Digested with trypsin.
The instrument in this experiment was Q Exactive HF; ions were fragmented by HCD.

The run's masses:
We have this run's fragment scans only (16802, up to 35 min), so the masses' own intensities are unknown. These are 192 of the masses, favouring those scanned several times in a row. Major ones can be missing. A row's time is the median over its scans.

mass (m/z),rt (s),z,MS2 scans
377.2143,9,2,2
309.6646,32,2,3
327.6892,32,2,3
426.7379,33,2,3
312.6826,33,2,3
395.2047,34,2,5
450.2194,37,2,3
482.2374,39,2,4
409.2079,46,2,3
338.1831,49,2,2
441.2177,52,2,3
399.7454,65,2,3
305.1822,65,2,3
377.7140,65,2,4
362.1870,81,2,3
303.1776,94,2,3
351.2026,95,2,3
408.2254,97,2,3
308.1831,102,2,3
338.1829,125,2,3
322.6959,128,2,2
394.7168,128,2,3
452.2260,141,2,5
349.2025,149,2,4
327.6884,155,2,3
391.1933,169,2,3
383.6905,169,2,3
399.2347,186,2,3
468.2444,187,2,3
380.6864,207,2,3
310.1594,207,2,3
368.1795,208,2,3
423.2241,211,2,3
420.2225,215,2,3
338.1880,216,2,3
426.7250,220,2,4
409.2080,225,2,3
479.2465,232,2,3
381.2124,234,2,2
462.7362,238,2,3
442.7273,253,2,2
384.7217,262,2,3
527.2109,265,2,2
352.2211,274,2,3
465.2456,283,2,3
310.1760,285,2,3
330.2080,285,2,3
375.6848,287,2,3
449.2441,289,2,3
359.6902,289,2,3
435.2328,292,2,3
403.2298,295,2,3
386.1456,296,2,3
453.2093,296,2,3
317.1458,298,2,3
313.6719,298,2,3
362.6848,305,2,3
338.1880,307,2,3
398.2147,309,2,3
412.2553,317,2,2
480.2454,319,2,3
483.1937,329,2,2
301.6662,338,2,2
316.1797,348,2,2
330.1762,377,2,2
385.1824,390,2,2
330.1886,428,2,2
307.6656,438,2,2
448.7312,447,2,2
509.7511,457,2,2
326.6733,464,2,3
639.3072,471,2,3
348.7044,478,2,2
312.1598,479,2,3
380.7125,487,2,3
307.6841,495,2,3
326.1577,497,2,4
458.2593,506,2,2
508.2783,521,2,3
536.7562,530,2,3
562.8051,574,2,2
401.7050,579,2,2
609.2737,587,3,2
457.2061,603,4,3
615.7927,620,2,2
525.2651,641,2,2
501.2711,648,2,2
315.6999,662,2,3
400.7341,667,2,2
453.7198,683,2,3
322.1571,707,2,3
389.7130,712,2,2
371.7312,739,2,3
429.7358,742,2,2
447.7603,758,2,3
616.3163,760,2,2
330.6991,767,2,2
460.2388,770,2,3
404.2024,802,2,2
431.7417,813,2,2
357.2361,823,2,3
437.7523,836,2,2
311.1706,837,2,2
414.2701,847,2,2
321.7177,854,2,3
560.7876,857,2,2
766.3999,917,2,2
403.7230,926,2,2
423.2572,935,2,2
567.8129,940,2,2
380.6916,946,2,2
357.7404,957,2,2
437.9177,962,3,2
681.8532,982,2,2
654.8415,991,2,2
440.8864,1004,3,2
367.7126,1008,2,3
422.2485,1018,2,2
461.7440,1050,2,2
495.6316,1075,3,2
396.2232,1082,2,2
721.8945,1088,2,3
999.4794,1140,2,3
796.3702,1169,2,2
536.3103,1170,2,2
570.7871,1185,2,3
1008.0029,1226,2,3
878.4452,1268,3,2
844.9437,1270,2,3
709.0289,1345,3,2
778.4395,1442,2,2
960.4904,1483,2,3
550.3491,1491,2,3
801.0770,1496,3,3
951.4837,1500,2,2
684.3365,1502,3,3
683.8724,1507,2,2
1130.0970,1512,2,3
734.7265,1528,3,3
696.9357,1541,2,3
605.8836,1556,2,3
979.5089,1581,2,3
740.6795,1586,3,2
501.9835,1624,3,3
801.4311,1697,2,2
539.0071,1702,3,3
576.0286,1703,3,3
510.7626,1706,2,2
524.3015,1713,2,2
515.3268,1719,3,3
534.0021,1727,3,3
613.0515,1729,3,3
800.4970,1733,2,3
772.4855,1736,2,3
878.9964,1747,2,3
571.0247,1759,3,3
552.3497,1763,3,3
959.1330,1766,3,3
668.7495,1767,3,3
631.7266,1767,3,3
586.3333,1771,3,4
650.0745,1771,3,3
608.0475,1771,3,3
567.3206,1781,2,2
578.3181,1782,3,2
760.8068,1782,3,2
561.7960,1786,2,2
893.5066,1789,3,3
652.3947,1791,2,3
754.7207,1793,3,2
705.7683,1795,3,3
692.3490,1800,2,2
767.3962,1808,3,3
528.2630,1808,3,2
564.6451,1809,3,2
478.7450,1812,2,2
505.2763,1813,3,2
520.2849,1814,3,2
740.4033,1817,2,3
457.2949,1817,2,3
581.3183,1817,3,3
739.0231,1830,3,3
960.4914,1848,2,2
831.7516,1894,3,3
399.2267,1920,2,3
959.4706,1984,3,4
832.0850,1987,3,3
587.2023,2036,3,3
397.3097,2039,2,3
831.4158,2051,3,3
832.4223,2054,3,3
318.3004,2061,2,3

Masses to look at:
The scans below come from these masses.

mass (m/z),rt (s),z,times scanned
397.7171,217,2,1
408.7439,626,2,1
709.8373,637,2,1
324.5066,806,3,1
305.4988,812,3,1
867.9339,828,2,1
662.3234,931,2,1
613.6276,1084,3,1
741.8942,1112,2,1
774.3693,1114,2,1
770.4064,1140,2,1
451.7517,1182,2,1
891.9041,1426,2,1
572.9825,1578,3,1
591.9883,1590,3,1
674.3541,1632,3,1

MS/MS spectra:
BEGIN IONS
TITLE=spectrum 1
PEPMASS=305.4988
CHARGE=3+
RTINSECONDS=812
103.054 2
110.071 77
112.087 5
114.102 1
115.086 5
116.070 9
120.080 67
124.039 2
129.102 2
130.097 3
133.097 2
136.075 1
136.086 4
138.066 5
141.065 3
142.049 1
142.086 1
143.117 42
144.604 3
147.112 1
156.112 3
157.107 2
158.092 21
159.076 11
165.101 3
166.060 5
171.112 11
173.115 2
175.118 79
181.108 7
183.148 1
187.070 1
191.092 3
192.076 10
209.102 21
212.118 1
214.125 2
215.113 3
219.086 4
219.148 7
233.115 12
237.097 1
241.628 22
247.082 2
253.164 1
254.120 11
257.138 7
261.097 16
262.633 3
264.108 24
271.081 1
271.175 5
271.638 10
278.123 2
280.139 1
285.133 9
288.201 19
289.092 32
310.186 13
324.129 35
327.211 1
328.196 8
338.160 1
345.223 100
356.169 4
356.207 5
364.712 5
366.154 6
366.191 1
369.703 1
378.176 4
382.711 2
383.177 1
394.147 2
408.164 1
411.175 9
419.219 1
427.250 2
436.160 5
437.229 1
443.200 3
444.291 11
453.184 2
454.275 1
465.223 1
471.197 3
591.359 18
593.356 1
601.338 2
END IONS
Sequence: DAHFVGIR
Chance of being right: 0.99
Peak assignments: H immonium 110.071, R-17 immonium 112.087, F immonium 120.080, int(GI-28) 143.117, y2^2 144.604, y1-18 157.107, y1-17 158.092, a2 159.076, int(GI) 171.112, y3^2 173.115, y1 175.118, int(AH-28) 181.108, b2 187.070, int(AH) 209.102, int(HF-28) 257.138, y2-17 271.175, int(HF) 285.133, y2 288.201, b3 324.129, y3-18 327.211, y3-17 328.196, y3 345.223, int(AHF) 356.169, y6^2 364.712, a4 443.200, y4 444.291, b4-18 453.184, b4 471.197, y5 591.359

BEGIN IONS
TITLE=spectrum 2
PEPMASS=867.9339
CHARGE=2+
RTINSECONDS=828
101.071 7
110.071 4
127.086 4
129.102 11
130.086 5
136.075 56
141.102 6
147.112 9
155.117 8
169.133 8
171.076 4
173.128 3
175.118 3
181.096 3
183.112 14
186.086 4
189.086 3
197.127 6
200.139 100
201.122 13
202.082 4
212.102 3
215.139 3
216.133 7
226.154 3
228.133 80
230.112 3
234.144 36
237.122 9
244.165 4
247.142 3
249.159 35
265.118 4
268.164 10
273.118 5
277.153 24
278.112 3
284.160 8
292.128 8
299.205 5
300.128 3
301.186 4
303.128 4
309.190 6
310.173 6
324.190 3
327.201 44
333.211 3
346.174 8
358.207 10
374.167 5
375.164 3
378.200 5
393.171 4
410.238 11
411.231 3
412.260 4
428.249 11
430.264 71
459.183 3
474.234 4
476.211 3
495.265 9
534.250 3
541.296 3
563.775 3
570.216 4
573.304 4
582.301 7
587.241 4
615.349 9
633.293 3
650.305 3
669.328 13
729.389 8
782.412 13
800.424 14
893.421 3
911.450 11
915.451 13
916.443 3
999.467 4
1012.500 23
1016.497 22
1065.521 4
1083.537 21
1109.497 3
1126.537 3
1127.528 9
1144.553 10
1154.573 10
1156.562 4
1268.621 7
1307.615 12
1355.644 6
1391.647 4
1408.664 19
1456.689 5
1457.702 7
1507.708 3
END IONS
Sequence: NLVTYQTDANGQPVSK
Chance of being right: 0.99
Peak assignments: Q immonium 101.071, y1-18 129.102, y1-17 130.086, Y immonium 136.075, y1 147.112, int(PV-28) 169.133, int(VT-28) 173.128, int(VT-18) 183.112, int(AN) 186.086, int(PV) 197.127, a2 200.139, int(VT) 201.122, int(QT-18) 212.102, y2-18 216.133, b2 228.133, int(QT) 230.112, y2 234.144, int(TY-28) 237.122, int(TY) 265.118, int(PVS) 284.160, int(YQ) 292.128, a3 299.205, int(NGQ) 300.128, b3-18 309.190, b3-17 310.173, b3 327.201, y3 333.211, b4-18 410.238, b4 428.249, y4 430.264, y5-17 541.296, y11-18^2 563.775, b5-18 573.304, y6 615.349, y7 729.389, y8-18 782.412, y8 800.424, y9 915.451, y10-17 999.467, y10 1016.497, y11-18 1126.537, y11-17 1127.528, y11 1144.553, y12 1307.615, y13-17 1391.647, y13 1408.664

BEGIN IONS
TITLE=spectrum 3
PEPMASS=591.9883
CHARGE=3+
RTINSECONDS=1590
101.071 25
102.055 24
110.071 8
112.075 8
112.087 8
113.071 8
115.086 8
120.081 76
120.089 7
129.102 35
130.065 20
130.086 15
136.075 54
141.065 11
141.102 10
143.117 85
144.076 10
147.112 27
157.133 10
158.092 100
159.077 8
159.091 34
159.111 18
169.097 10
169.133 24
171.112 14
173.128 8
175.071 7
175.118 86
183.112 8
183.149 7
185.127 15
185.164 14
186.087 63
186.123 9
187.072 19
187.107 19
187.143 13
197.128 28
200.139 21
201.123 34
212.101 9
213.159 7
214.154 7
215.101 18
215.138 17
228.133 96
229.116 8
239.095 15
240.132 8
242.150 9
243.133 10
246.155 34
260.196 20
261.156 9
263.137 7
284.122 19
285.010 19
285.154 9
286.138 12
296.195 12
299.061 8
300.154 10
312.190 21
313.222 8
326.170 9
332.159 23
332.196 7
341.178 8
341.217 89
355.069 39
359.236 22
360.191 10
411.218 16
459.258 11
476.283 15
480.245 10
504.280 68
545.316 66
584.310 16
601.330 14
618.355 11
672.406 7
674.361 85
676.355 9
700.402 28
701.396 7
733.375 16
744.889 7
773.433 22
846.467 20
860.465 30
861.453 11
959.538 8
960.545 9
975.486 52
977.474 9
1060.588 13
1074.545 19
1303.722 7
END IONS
Sequence: (cam)-LGLYPVVDSVEWIAR
Chance of being right: 0.90
Peak assignments: E immonium 102.055, R-17 immonium 112.087, Y immonium 136.075, a1 143.117, int(IA-28) 157.133, y1-17 158.092, W immonium 159.091, int(SV-28) 159.111, int(SV-18) 169.097, int(PV-28) 169.133, b1 171.112, y1 175.118, int(IA) 185.127, int(SV) 187.107, int(PV) 197.128, a2 200.139, int(VE-28) 201.123, int(VD) 215.101, b2 228.133, int(VE) 229.116, y2 246.155, int(PVV) 296.195, a3 313.222, b3 341.217, y3 359.236, int(YPV) 360.191, int(YPVV) 459.258, a4 476.283, b4 504.280, y4 545.316, b5 601.330, a6 672.406, y5 674.361, b6 700.402, y6 773.433, y7 860.465, y8 975.486, y9 1074.545

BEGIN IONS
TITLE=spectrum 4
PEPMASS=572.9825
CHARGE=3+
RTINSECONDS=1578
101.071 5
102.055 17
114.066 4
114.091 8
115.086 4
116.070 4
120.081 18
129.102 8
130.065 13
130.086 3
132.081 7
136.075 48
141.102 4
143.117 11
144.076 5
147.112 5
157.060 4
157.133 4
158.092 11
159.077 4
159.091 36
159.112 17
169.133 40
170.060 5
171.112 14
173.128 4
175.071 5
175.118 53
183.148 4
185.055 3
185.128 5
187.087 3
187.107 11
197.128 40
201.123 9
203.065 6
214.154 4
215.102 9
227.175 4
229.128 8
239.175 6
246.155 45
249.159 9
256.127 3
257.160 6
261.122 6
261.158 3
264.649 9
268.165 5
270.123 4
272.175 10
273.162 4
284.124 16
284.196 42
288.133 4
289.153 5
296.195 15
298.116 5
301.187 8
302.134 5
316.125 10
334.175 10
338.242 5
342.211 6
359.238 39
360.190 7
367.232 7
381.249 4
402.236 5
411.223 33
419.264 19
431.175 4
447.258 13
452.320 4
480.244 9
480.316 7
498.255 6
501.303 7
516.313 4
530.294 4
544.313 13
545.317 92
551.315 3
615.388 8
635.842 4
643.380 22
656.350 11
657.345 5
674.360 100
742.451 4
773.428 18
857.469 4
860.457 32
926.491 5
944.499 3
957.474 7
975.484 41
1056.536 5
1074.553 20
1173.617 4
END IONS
Against scan 3, the neutral mass is about 57.02 Da lighter. Shared peaks include that scan's y2, y3, y4, y5, y6, y7, y8 and y9. Shifted by that mass: that scan's b2 to 171.112, b3 to 284.196, b4 to 447.258, b5 to 544.313, b6 to 643.380.
Sequence: LGLYPVVDSVEWIAR
Chance of being right: 0.99
Peak assignments: E immonium 102.055, Y immonium 136.075, a2 143.117, int(IA-28) 157.133, y1-17 158.092, W immonium 159.091, int(SV-28) 159.112, int(PV-28) 169.133, b2 171.112, int(DS-28) 175.071, y1 175.118, int(DS-18) 185.055, int(IA) 185.128, int(SV) 187.107, int(PV) 197.128, int(DS) 203.065, int(VD) 215.102, y2-17 229.128, y2 246.155, int(YP) 261.122, y4-17^2 264.649, y4^2 273.162, int(VDS-18) 284.124, b3 284.196, int(PVV) 296.195, int(VDS) 302.134, int(GLY) 334.175, y3-17 342.211, y3 359.238, int(YPV) 360.190, int(PVVD) 411.223, a4 419.264, int(DSVE) 431.175, b4 447.258, int(PVVDS) 498.255, a5 516.313, b5 544.313, y4 545.317, a6 615.388, y11^2 635.842, b6 643.380, y5-18 656.350, y5 674.360, b7 742.451, y6 773.428, b8 857.469, y7 860.457, b9-18 926.491, b9 944.499, y8-18 957.474, y8 975.484, y9-18 1056.536, y9 1074.553, y10 1173.617

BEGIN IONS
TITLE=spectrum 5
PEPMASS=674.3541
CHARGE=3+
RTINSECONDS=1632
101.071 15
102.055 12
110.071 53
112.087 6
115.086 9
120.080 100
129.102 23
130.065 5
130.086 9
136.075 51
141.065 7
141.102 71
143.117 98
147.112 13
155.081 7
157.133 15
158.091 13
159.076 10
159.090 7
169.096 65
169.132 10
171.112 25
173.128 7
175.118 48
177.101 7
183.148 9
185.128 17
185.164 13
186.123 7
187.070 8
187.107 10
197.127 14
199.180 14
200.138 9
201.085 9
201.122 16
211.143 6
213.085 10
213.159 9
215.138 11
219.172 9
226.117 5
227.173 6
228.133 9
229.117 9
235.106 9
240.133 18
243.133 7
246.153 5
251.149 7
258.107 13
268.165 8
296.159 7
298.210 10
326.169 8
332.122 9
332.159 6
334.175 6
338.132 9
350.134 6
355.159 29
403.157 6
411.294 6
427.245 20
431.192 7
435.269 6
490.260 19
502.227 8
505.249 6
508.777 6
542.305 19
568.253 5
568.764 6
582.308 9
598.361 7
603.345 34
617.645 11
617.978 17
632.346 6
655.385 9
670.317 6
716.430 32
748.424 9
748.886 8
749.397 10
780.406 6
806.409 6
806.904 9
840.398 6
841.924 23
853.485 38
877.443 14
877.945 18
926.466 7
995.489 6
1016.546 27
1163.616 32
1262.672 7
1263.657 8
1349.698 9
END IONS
Sequence: GLPAADFSVFYHLLSVER
Chance of being right: 0.99
Peak assignments: E immonium 102.055, H immonium 110.071, R-17 immonium 112.087, F immonium 120.080, Y immonium 136.075, int(PA-28) 141.102, a2 143.117, y1-17 158.091, int(AD-28) 159.076, int(PA) 169.096, b2 171.112, int(LS-28) 173.128, y1 175.118, int(LP-28) 183.148, int(AD) 187.070, int(SV) 187.107, int(LL-28) 199.180, int(LS) 201.122, int(LP) 211.143, int(LL) 227.173, int(VE) 229.117, int(FS) 235.106, int(PAA) 240.133, int(HL) 251.149, int(AAD) 258.107, b3 268.165, int(DFS-18) 332.122, int(FSV) 334.175, int(DFS) 350.134, int(PAAD) 355.159, y7^2 427.245, y4 490.260, int(PAADF) 502.227, y8^2 508.777, y9^2 582.308, y5 603.345, y16^3 617.645, y16^3 iso1 617.978, y6 716.430, y12^2 748.886, y13^2 806.409, y13^2 iso1 806.904, y14^2 841.924, y7 853.485, y15^2 877.443, y15^2 iso1 877.945, y8 1016.546, y9 1163.616, y10 1262.672

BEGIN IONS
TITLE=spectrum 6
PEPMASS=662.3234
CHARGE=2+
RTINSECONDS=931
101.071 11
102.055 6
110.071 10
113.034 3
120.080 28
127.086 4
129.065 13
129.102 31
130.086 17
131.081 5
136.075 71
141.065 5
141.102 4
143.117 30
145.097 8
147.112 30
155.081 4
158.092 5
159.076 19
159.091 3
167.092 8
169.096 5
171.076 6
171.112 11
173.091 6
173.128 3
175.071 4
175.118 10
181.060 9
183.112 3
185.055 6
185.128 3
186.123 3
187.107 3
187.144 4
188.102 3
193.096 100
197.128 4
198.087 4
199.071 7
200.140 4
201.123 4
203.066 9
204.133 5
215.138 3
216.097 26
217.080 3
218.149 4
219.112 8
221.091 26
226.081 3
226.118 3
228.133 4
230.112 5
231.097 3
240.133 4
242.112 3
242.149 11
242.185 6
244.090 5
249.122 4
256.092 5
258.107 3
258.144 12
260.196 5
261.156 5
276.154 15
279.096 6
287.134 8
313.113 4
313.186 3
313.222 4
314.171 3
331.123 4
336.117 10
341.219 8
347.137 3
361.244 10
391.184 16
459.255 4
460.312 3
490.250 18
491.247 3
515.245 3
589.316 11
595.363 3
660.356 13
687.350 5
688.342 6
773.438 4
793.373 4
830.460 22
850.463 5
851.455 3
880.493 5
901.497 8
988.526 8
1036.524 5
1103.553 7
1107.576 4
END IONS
Sequence: GYDSAGLAVVDEK
Chance of being right: 0.99
Peak assignments: int(AG-28) 101.071, E immonium 102.055, int(AG) 129.065, y1-18 129.102, y1-17 130.086, int(SA-28) 131.081, Y immonium 136.075, int(SA-18) 141.065, int(GL-28) 143.117, y1 147.112, int(SA) 159.076, int(GL) 171.112, int(DS-28) 175.071, int(DS-18) 185.055, int(LA) 185.128, a2 193.096, int(SAG-18) 198.087, int(DS) 203.066, int(SAG) 216.097, b2 221.091, int(AGL) 242.149, y2-18 258.144, y2 276.154, int(YD) 279.096, int(AGLA) 313.186, int(VVD) 314.171, int(DSAG) 331.123, b3 336.117, int(GLAV) 341.219, y3 391.184, y4 490.250, y5 589.316, y6 660.356, y7 773.438, y8 830.460, y9 901.497, y10 988.526, y11 1103.553

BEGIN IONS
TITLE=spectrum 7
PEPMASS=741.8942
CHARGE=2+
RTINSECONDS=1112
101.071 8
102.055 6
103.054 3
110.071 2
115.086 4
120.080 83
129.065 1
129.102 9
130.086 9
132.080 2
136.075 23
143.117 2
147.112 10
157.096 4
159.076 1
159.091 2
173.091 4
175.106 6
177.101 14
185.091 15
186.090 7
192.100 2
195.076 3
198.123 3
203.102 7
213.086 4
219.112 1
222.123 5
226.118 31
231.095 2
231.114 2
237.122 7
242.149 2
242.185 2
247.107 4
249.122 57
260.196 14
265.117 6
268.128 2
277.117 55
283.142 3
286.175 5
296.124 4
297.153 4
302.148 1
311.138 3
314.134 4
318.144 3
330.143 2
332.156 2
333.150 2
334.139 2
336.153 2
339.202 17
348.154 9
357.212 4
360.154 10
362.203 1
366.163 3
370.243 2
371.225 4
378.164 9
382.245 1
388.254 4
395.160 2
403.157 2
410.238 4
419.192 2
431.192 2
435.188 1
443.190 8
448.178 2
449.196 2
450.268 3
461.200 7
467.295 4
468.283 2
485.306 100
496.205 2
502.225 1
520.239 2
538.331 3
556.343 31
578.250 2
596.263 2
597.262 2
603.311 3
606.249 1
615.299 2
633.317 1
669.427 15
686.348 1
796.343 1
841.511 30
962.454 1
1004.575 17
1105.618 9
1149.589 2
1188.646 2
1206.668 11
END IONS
Sequence: FETTYTALAPQLK
Chance of being right: 0.99
Peak assignments: Q immonium 101.071, E immonium 102.055, F immonium 120.080, y1-18 129.102, y1-17 130.086, Y immonium 136.075, y1 147.112, int(TA) 173.091, int(TT-28) 175.106, int(TT-18) 185.091, int(PQ-28) 198.123, int(TT) 203.102, int(ET-18) 213.086, int(PQ) 226.118, int(ET) 231.095, int(TY-28) 237.122, int(QL) 242.149, y2-18 242.185, int(TY-18) 247.107, a2 249.122, y2 260.196, int(TY) 265.117, b2 277.117, int(TAL) 286.175, int(APQ) 297.153, int(YTA-18) 318.144, int(YTA) 336.153, int(PQL) 339.202, int(TTY-18) 348.154, int(TALA) 357.212, b3-18 360.154, int(TTY) 366.163, y3-18 370.243, y3-17 371.225, b3 378.164, y3 388.254, int(LAPQ) 410.238, b4-18 461.200, y4-18 467.295, y4-17 468.283, y4 485.306, y5 556.343, y6 669.427, b7-18 796.343, y8 841.511, y9 1004.575, y10 1105.618, y11 1206.668

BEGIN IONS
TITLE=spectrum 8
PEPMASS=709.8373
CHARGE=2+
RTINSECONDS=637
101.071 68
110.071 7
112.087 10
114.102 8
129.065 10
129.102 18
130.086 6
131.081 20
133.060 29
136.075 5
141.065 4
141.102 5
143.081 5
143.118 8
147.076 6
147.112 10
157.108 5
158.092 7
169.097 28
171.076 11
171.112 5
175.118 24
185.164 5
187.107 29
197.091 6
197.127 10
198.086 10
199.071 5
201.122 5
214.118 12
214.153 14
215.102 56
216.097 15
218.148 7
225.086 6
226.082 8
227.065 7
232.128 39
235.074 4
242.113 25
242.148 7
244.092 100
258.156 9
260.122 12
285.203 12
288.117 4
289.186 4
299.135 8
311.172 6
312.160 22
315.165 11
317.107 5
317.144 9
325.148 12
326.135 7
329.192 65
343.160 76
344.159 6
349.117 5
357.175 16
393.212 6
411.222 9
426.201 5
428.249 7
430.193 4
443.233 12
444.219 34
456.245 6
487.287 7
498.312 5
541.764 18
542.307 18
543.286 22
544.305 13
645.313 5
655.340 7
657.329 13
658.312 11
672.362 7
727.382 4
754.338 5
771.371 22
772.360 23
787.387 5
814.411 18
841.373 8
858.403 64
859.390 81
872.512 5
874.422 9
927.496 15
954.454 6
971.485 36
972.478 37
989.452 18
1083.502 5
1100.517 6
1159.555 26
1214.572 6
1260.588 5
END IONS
Sequence: (cam)-TTGLDSDQGPTAAK
Chance of being right: 0.65
Could also be: other, 0.35
Peak assignments: Q immonium 101.071, y1-18 129.102, y1-17 130.086, a1 131.081, y1 147.112, y2-17 201.122, y2 218.148, a2 232.128, b2-18 242.113, b2 260.122, y3 289.186, b3-18 299.135, b3 317.144, y5 487.287, y6 544.305, y7-17 655.340, y7 672.362, y8 787.387, y9 874.422, y10 989.452, y12 1159.555, y13 1260.588

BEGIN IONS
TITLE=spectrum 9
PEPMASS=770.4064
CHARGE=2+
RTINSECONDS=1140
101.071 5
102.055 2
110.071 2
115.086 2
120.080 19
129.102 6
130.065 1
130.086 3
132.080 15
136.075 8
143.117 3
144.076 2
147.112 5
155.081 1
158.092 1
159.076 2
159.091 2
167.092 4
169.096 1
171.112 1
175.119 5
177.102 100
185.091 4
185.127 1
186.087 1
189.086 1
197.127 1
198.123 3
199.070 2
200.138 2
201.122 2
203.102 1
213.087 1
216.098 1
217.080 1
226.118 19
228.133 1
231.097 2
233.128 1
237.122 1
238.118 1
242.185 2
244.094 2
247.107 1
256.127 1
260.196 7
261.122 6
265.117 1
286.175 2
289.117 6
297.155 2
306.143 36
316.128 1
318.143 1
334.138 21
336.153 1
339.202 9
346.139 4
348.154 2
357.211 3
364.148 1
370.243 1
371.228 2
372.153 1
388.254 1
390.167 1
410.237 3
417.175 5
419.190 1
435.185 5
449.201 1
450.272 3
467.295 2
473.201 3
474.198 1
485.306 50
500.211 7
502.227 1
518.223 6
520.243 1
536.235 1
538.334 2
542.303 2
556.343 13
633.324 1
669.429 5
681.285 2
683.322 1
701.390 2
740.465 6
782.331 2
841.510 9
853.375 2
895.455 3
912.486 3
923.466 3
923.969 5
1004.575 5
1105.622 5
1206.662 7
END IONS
Relative to scan 7, the neutral mass is about 57.02 Da heavier. Shared peaks include that scan's y3, y4, y5, y6, y8, y9, y10 and y11. Moved by the same mass: that scan's b2 to 334.138, b3 to 435.185.
Sequence: (cam)-FETTYTALAPQLK
Chance of being right: 0.65
Could also be: FE(cam)TTYTALAPQLK, 0.10; other, 0.25
Same sequence; the site is what is uncertain.
Peak assignments under the best match: Q immonium 101.071, E immonium 102.055, F immonium 120.080, y1-18 129.102, y1-17 130.086, Y immonium 136.075, y1 147.112, int(AP) 169.096, a1 177.102, int(TT-18) 185.091, int(AL) 185.127, int(PQ-28) 198.123, int(TT) 203.102, int(ET-18) 213.087, int(PQ) 226.118, int(ET) 231.097, int(TY-28) 237.122, y2-18 242.185, int(TY-18) 247.107, y2 260.196, int(TY) 265.117, int(TAL) 286.175, int(APQ) 297.155, a2 306.143, b2-18 316.128, int(YTA-18) 318.143, b2 334.138, int(YTA) 336.153, int(PQL) 339.202, int(TALA) 357.211, y3-18 370.243, y3-17 371.228, y3 388.254, int(LAPQ) 410.237, b3-18 417.175, b3 435.185, y4-18 467.295, y4 485.306, b4-18 518.223, b4 536.235, y5 556.343, y6 669.429, b5-18 681.285, y7 740.465, b6-18 782.331, y8 841.510, b7-18 853.375, y9 1004.575, y10 1105.622, y11 1206.662

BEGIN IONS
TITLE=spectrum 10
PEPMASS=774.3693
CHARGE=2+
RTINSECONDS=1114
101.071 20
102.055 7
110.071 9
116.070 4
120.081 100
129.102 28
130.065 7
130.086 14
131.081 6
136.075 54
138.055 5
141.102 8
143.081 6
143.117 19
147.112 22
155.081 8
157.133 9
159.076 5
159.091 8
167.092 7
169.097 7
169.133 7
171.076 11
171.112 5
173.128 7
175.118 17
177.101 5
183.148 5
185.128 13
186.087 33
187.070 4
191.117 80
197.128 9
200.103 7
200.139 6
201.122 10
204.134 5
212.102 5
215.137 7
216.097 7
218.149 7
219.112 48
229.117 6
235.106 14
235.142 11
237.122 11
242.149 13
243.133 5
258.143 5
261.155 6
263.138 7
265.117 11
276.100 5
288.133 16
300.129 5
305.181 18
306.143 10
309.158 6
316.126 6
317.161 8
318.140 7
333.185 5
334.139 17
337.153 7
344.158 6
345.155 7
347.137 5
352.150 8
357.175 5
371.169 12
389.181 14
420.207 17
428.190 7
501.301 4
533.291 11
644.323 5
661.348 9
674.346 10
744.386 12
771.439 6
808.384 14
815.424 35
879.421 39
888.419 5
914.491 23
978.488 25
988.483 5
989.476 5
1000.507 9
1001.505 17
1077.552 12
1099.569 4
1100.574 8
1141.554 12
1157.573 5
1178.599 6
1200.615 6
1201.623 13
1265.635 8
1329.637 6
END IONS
Sequence: AFSTYVAM(ox)QLDSAK
Chance of being right: 0.99
Peak assignments: Q immonium 101.071, F immonium 120.081, y1-18 129.102, y1-17 130.086, int(SA-28) 131.081, Y immonium 136.075, int(VA-28) 143.117, y1 147.112, int(SA) 159.076, int(VA) 171.112, a2 191.117, y2-18 200.139, y2-17 201.122, y2 218.149, b2 219.112, int(LD) 229.117, int(FS) 235.106, int(YV-28) 235.142, int(TY-28) 237.122, int(QL) 242.149, int(YV) 263.138, int(TY) 265.117, int(M(ox)Q) 276.100, b3-18 288.133, y3 305.181, b3 306.143, int(STY-18) 334.139, int(AM(ox)Q) 347.137, int(STY) 352.150, int(QLD) 357.175, b4-18 389.181, y4 420.207, y5 533.291, y6-17 644.323, y6 661.348, y7-64 744.386, y7 808.384, y8-64 815.424, y8 879.421, y9-64 914.491, y9 978.488, y10-64 1077.552, y10 1141.554, y11-64 1178.599, y12-64 1265.635, y12 1329.637

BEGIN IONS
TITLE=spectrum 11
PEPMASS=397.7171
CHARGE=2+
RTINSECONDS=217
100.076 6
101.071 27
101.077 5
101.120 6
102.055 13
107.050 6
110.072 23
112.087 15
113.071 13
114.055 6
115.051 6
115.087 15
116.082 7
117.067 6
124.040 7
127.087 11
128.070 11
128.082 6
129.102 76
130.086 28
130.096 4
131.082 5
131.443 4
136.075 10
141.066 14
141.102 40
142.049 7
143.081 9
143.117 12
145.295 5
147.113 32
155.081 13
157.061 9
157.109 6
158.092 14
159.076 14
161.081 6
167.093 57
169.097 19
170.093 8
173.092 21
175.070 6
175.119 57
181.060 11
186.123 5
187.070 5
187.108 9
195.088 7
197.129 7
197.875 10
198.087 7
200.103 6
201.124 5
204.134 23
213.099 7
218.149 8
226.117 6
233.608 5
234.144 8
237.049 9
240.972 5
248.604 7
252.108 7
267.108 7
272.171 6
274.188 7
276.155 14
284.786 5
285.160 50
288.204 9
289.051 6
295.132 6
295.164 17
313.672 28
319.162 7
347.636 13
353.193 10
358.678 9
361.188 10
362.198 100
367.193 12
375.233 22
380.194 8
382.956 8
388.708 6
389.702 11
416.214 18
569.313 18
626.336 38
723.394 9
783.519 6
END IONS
Sequence: APGH(cam)TVR
Chance of being right: 0.90
Peak assignments: H immonium 110.072, R-17 immonium 112.087, a2 141.102, y1-18 157.109, y1-17 158.092, b2 169.097, y1 175.119, b3 226.117, y2 274.188, y4-18^2 276.155, y4^2 285.160, y5^2 313.672, y6-18^2 353.193, y6^2 362.198, y3 375.233, precursor-18^2 388.708, y4 569.313, y5 626.336, y6 723.394

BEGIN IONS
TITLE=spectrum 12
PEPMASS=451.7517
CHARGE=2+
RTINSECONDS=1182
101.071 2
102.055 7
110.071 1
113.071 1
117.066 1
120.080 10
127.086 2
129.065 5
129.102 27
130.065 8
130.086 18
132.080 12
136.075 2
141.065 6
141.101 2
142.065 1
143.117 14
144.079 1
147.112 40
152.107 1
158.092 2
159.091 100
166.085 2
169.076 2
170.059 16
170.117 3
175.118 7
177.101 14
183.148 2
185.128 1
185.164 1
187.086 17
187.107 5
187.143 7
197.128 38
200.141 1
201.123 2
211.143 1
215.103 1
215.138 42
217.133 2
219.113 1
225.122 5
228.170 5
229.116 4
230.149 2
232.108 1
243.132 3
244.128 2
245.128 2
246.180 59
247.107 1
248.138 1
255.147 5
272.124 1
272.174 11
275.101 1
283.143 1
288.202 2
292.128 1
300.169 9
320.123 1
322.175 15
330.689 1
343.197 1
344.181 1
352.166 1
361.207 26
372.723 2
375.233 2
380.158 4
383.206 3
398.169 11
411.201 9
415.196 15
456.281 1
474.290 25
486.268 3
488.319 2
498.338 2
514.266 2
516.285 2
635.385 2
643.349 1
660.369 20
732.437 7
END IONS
Sequence: ELWLDVK
Chance of being right: 0.99
Peak assignments: a1 102.055, y1-18 129.102, y1-17 130.086, y1 147.112, W immonium 159.091, int(DV-28) 187.107, int(LD-28) 201.123, int(DV) 215.103, a2 215.138, b2-18 225.122, y2-18 228.170, int(LD) 229.116, b2 243.132, y2 246.180, int(LW-28) 272.174, int(LW) 300.169, y5-17^2 322.175, y5^2 330.689, y3-18 343.197, y3-17 344.181, y3 361.207, b3-18 411.201, int(WLD) 415.196, y4-18 456.281, y4 474.290, int(WLDV) 514.266, y5 660.369

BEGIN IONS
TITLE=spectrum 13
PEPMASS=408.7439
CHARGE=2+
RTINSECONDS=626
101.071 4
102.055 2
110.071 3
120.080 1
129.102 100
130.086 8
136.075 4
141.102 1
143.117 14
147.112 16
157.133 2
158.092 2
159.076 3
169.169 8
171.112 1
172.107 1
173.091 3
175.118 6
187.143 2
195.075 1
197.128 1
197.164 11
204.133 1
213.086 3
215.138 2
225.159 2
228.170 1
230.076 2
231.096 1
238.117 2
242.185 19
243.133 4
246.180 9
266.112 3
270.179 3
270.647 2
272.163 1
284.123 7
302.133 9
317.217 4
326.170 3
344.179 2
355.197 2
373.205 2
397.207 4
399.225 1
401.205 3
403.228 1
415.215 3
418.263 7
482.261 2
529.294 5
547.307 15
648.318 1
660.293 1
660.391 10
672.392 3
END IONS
Sequence: (cam)-VIETAVK
Chance of being right: 0.90
Peak assignments: E immonium 102.055, a1 129.102, y1-17 130.086, int(AV-28) 143.117, y1 147.112, int(AV) 171.112, int(TA) 173.091, int(ET-18) 213.086, int(IE-28) 215.138, y2-18 228.170, int(ET) 231.096, a2 242.185, int(IE) 243.133, y2 246.180, b2 270.179, int(ETA-18) 284.123, int(ETA) 302.133, y3 317.217, int(IET-18) 326.170, int(IET) 344.179, b3 399.225, int(ETAV) 401.205, int(IETA) 415.215, y4 418.263, b4-18 482.261, y5-18 529.294, y5 547.307, y6 660.391

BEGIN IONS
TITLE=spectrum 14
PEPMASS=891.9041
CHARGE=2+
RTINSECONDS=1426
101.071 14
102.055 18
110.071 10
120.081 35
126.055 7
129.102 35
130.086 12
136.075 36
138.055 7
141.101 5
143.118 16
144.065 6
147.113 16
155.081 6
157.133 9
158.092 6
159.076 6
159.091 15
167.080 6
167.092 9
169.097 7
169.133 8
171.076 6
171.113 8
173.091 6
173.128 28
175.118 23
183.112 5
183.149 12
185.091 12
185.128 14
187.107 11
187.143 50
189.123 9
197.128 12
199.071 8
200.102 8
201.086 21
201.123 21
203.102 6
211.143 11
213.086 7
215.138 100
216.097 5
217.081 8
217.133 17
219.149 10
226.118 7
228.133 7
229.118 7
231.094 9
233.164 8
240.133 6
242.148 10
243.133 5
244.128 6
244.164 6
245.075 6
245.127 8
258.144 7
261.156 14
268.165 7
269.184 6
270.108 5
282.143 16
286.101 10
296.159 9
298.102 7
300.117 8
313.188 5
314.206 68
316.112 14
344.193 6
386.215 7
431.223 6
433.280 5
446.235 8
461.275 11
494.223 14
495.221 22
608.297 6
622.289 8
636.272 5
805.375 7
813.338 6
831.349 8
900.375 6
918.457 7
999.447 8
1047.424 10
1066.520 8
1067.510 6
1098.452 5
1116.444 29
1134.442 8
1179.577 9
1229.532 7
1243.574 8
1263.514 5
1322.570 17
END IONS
Sequence: (pyro)-QLAEDPFNNYLSM(ox)NK
Chance of being right: 0.99
Peak assignments: Q immonium 101.071, E immonium 102.055, F immonium 120.081, y1-18 129.102, y1-17 130.086, Y immonium 136.075, y1 147.113, a2 197.128, y2-17 244.128, y2 261.156, a3 268.165, b3 296.159, y3-64 344.193, y4-64 431.223, y4 495.221, y10^2 622.289, y8 999.447, y10-64 1179.577, y10 1243.574

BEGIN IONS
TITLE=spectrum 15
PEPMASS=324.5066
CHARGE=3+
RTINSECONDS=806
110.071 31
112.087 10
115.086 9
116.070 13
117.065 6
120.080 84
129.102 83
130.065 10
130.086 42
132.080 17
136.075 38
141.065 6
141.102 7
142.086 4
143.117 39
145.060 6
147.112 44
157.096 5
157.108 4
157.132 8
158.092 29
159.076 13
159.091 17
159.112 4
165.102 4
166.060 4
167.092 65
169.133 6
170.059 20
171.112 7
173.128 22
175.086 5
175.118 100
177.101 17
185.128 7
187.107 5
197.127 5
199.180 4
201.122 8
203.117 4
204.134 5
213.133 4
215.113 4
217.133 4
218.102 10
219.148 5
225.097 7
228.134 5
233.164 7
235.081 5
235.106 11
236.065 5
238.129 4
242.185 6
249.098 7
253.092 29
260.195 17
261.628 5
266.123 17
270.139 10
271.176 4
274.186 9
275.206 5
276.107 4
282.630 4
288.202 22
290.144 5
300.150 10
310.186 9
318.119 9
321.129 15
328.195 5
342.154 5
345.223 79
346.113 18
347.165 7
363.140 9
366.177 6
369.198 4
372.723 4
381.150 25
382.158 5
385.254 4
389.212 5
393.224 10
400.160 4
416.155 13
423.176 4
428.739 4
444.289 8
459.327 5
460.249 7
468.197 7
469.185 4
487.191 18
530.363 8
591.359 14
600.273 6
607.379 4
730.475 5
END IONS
Compared with scan 1, the neutral mass is about 57.02 Da heavier. Recurring here: that scan's y1, y2, y3, y4 and y5. Shifted by that mass, divided by the ion's charge: that scan's b3 to 381.150, y6^2 to 393.224.
Sequence: DAH(cam)FVGIR
Chance of being right: 0.85
Could also be: other, 0.15
Peak assignments: H immonium 110.071, R-17 immonium 112.087, F immonium 120.080, y1-18 157.108, y1-17 158.092, a2 159.076, y1 175.118, y2-17 271.176, y2 288.202, y3-17 328.195, y3 345.223, b3-18 363.140, b3 381.150, y6^2 393.224, y7^2 428.739, y4 444.289, y5 591.359

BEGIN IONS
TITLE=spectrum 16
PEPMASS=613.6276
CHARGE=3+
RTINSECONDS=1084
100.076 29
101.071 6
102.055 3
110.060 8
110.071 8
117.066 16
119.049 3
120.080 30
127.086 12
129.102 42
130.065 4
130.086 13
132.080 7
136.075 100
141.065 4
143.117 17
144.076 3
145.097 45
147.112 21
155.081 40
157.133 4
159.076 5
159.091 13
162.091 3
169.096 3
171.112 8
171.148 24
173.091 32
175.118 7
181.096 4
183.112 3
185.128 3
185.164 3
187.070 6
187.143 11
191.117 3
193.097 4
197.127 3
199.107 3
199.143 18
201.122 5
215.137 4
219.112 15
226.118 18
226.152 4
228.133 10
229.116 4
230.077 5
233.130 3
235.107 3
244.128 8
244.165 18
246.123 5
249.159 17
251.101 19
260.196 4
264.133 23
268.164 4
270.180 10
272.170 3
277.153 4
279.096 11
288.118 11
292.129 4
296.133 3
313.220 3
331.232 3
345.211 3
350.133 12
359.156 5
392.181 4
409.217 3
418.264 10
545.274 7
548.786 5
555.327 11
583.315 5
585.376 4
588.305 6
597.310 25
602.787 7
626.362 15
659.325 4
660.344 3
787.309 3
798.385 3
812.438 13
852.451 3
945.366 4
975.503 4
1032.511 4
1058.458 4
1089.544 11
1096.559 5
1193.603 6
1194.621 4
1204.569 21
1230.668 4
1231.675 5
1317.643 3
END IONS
Sequence: ATADYIDGGYWAHSAIK
Chance of being right: 0.99
Peak assignments: H immonium 110.071, y1-18 129.102, y1-17 130.086, Y immonium 136.075, int(SA-18) 141.065, a2 145.097, y1 147.112, b2-18 155.081, int(AI-28) 157.133, int(SA) 159.076, W immonium 159.091, b2 173.091, int(AI) 185.128, int(AD) 187.070, y4-17^2 201.122, b3-18 226.118, int(ID) 229.116, int(DGG) 230.077, b3 244.128, int(YI-28) 249.159, int(DY-28) 251.101, y2 260.196, int(YI) 277.153, int(DY) 279.096, int(TAD) 288.118, int(AHS) 296.133, y3-18 313.220, y3 331.232, int(ADY) 350.133, b4 359.156, int(DYI) 392.181, int(HSAI) 409.217, y4 418.264, y10^2 545.274, y5 555.327, y11^2 602.787, y6 626.362, y12^2 659.325, y7 812.438, y8 975.503, y10 1089.544, y11 1204.569, y12 1317.643

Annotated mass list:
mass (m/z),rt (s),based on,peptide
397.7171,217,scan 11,APGH(cam)TVR
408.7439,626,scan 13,(cam)-VIETAVK
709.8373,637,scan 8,(cam)-TTGLDSDQGPTAAK (uncertain)
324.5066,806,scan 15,DAH(cam)FVGIR
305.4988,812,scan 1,DAHFVGIR
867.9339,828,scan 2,NLVTYQTDANGQPVSK
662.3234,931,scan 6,GYDSAGLAVVDEK
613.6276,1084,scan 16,ATADYIDGGYWAHSAIK
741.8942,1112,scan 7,FETTYTALAPQLK
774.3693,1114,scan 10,AFSTYVAM(ox)QLDSAK
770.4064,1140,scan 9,(cam)-FETTYTALAPQLK (uncertain)
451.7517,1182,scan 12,ELWLDVK
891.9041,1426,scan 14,(pyro)-QLAEDPFNNYLSM(ox)NK
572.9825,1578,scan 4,LGLYPVVDSVEWIAR
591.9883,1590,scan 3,(cam)-LGLYPVVDSVEWIAR
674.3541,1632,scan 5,GLPAADFSVFYHLLSVER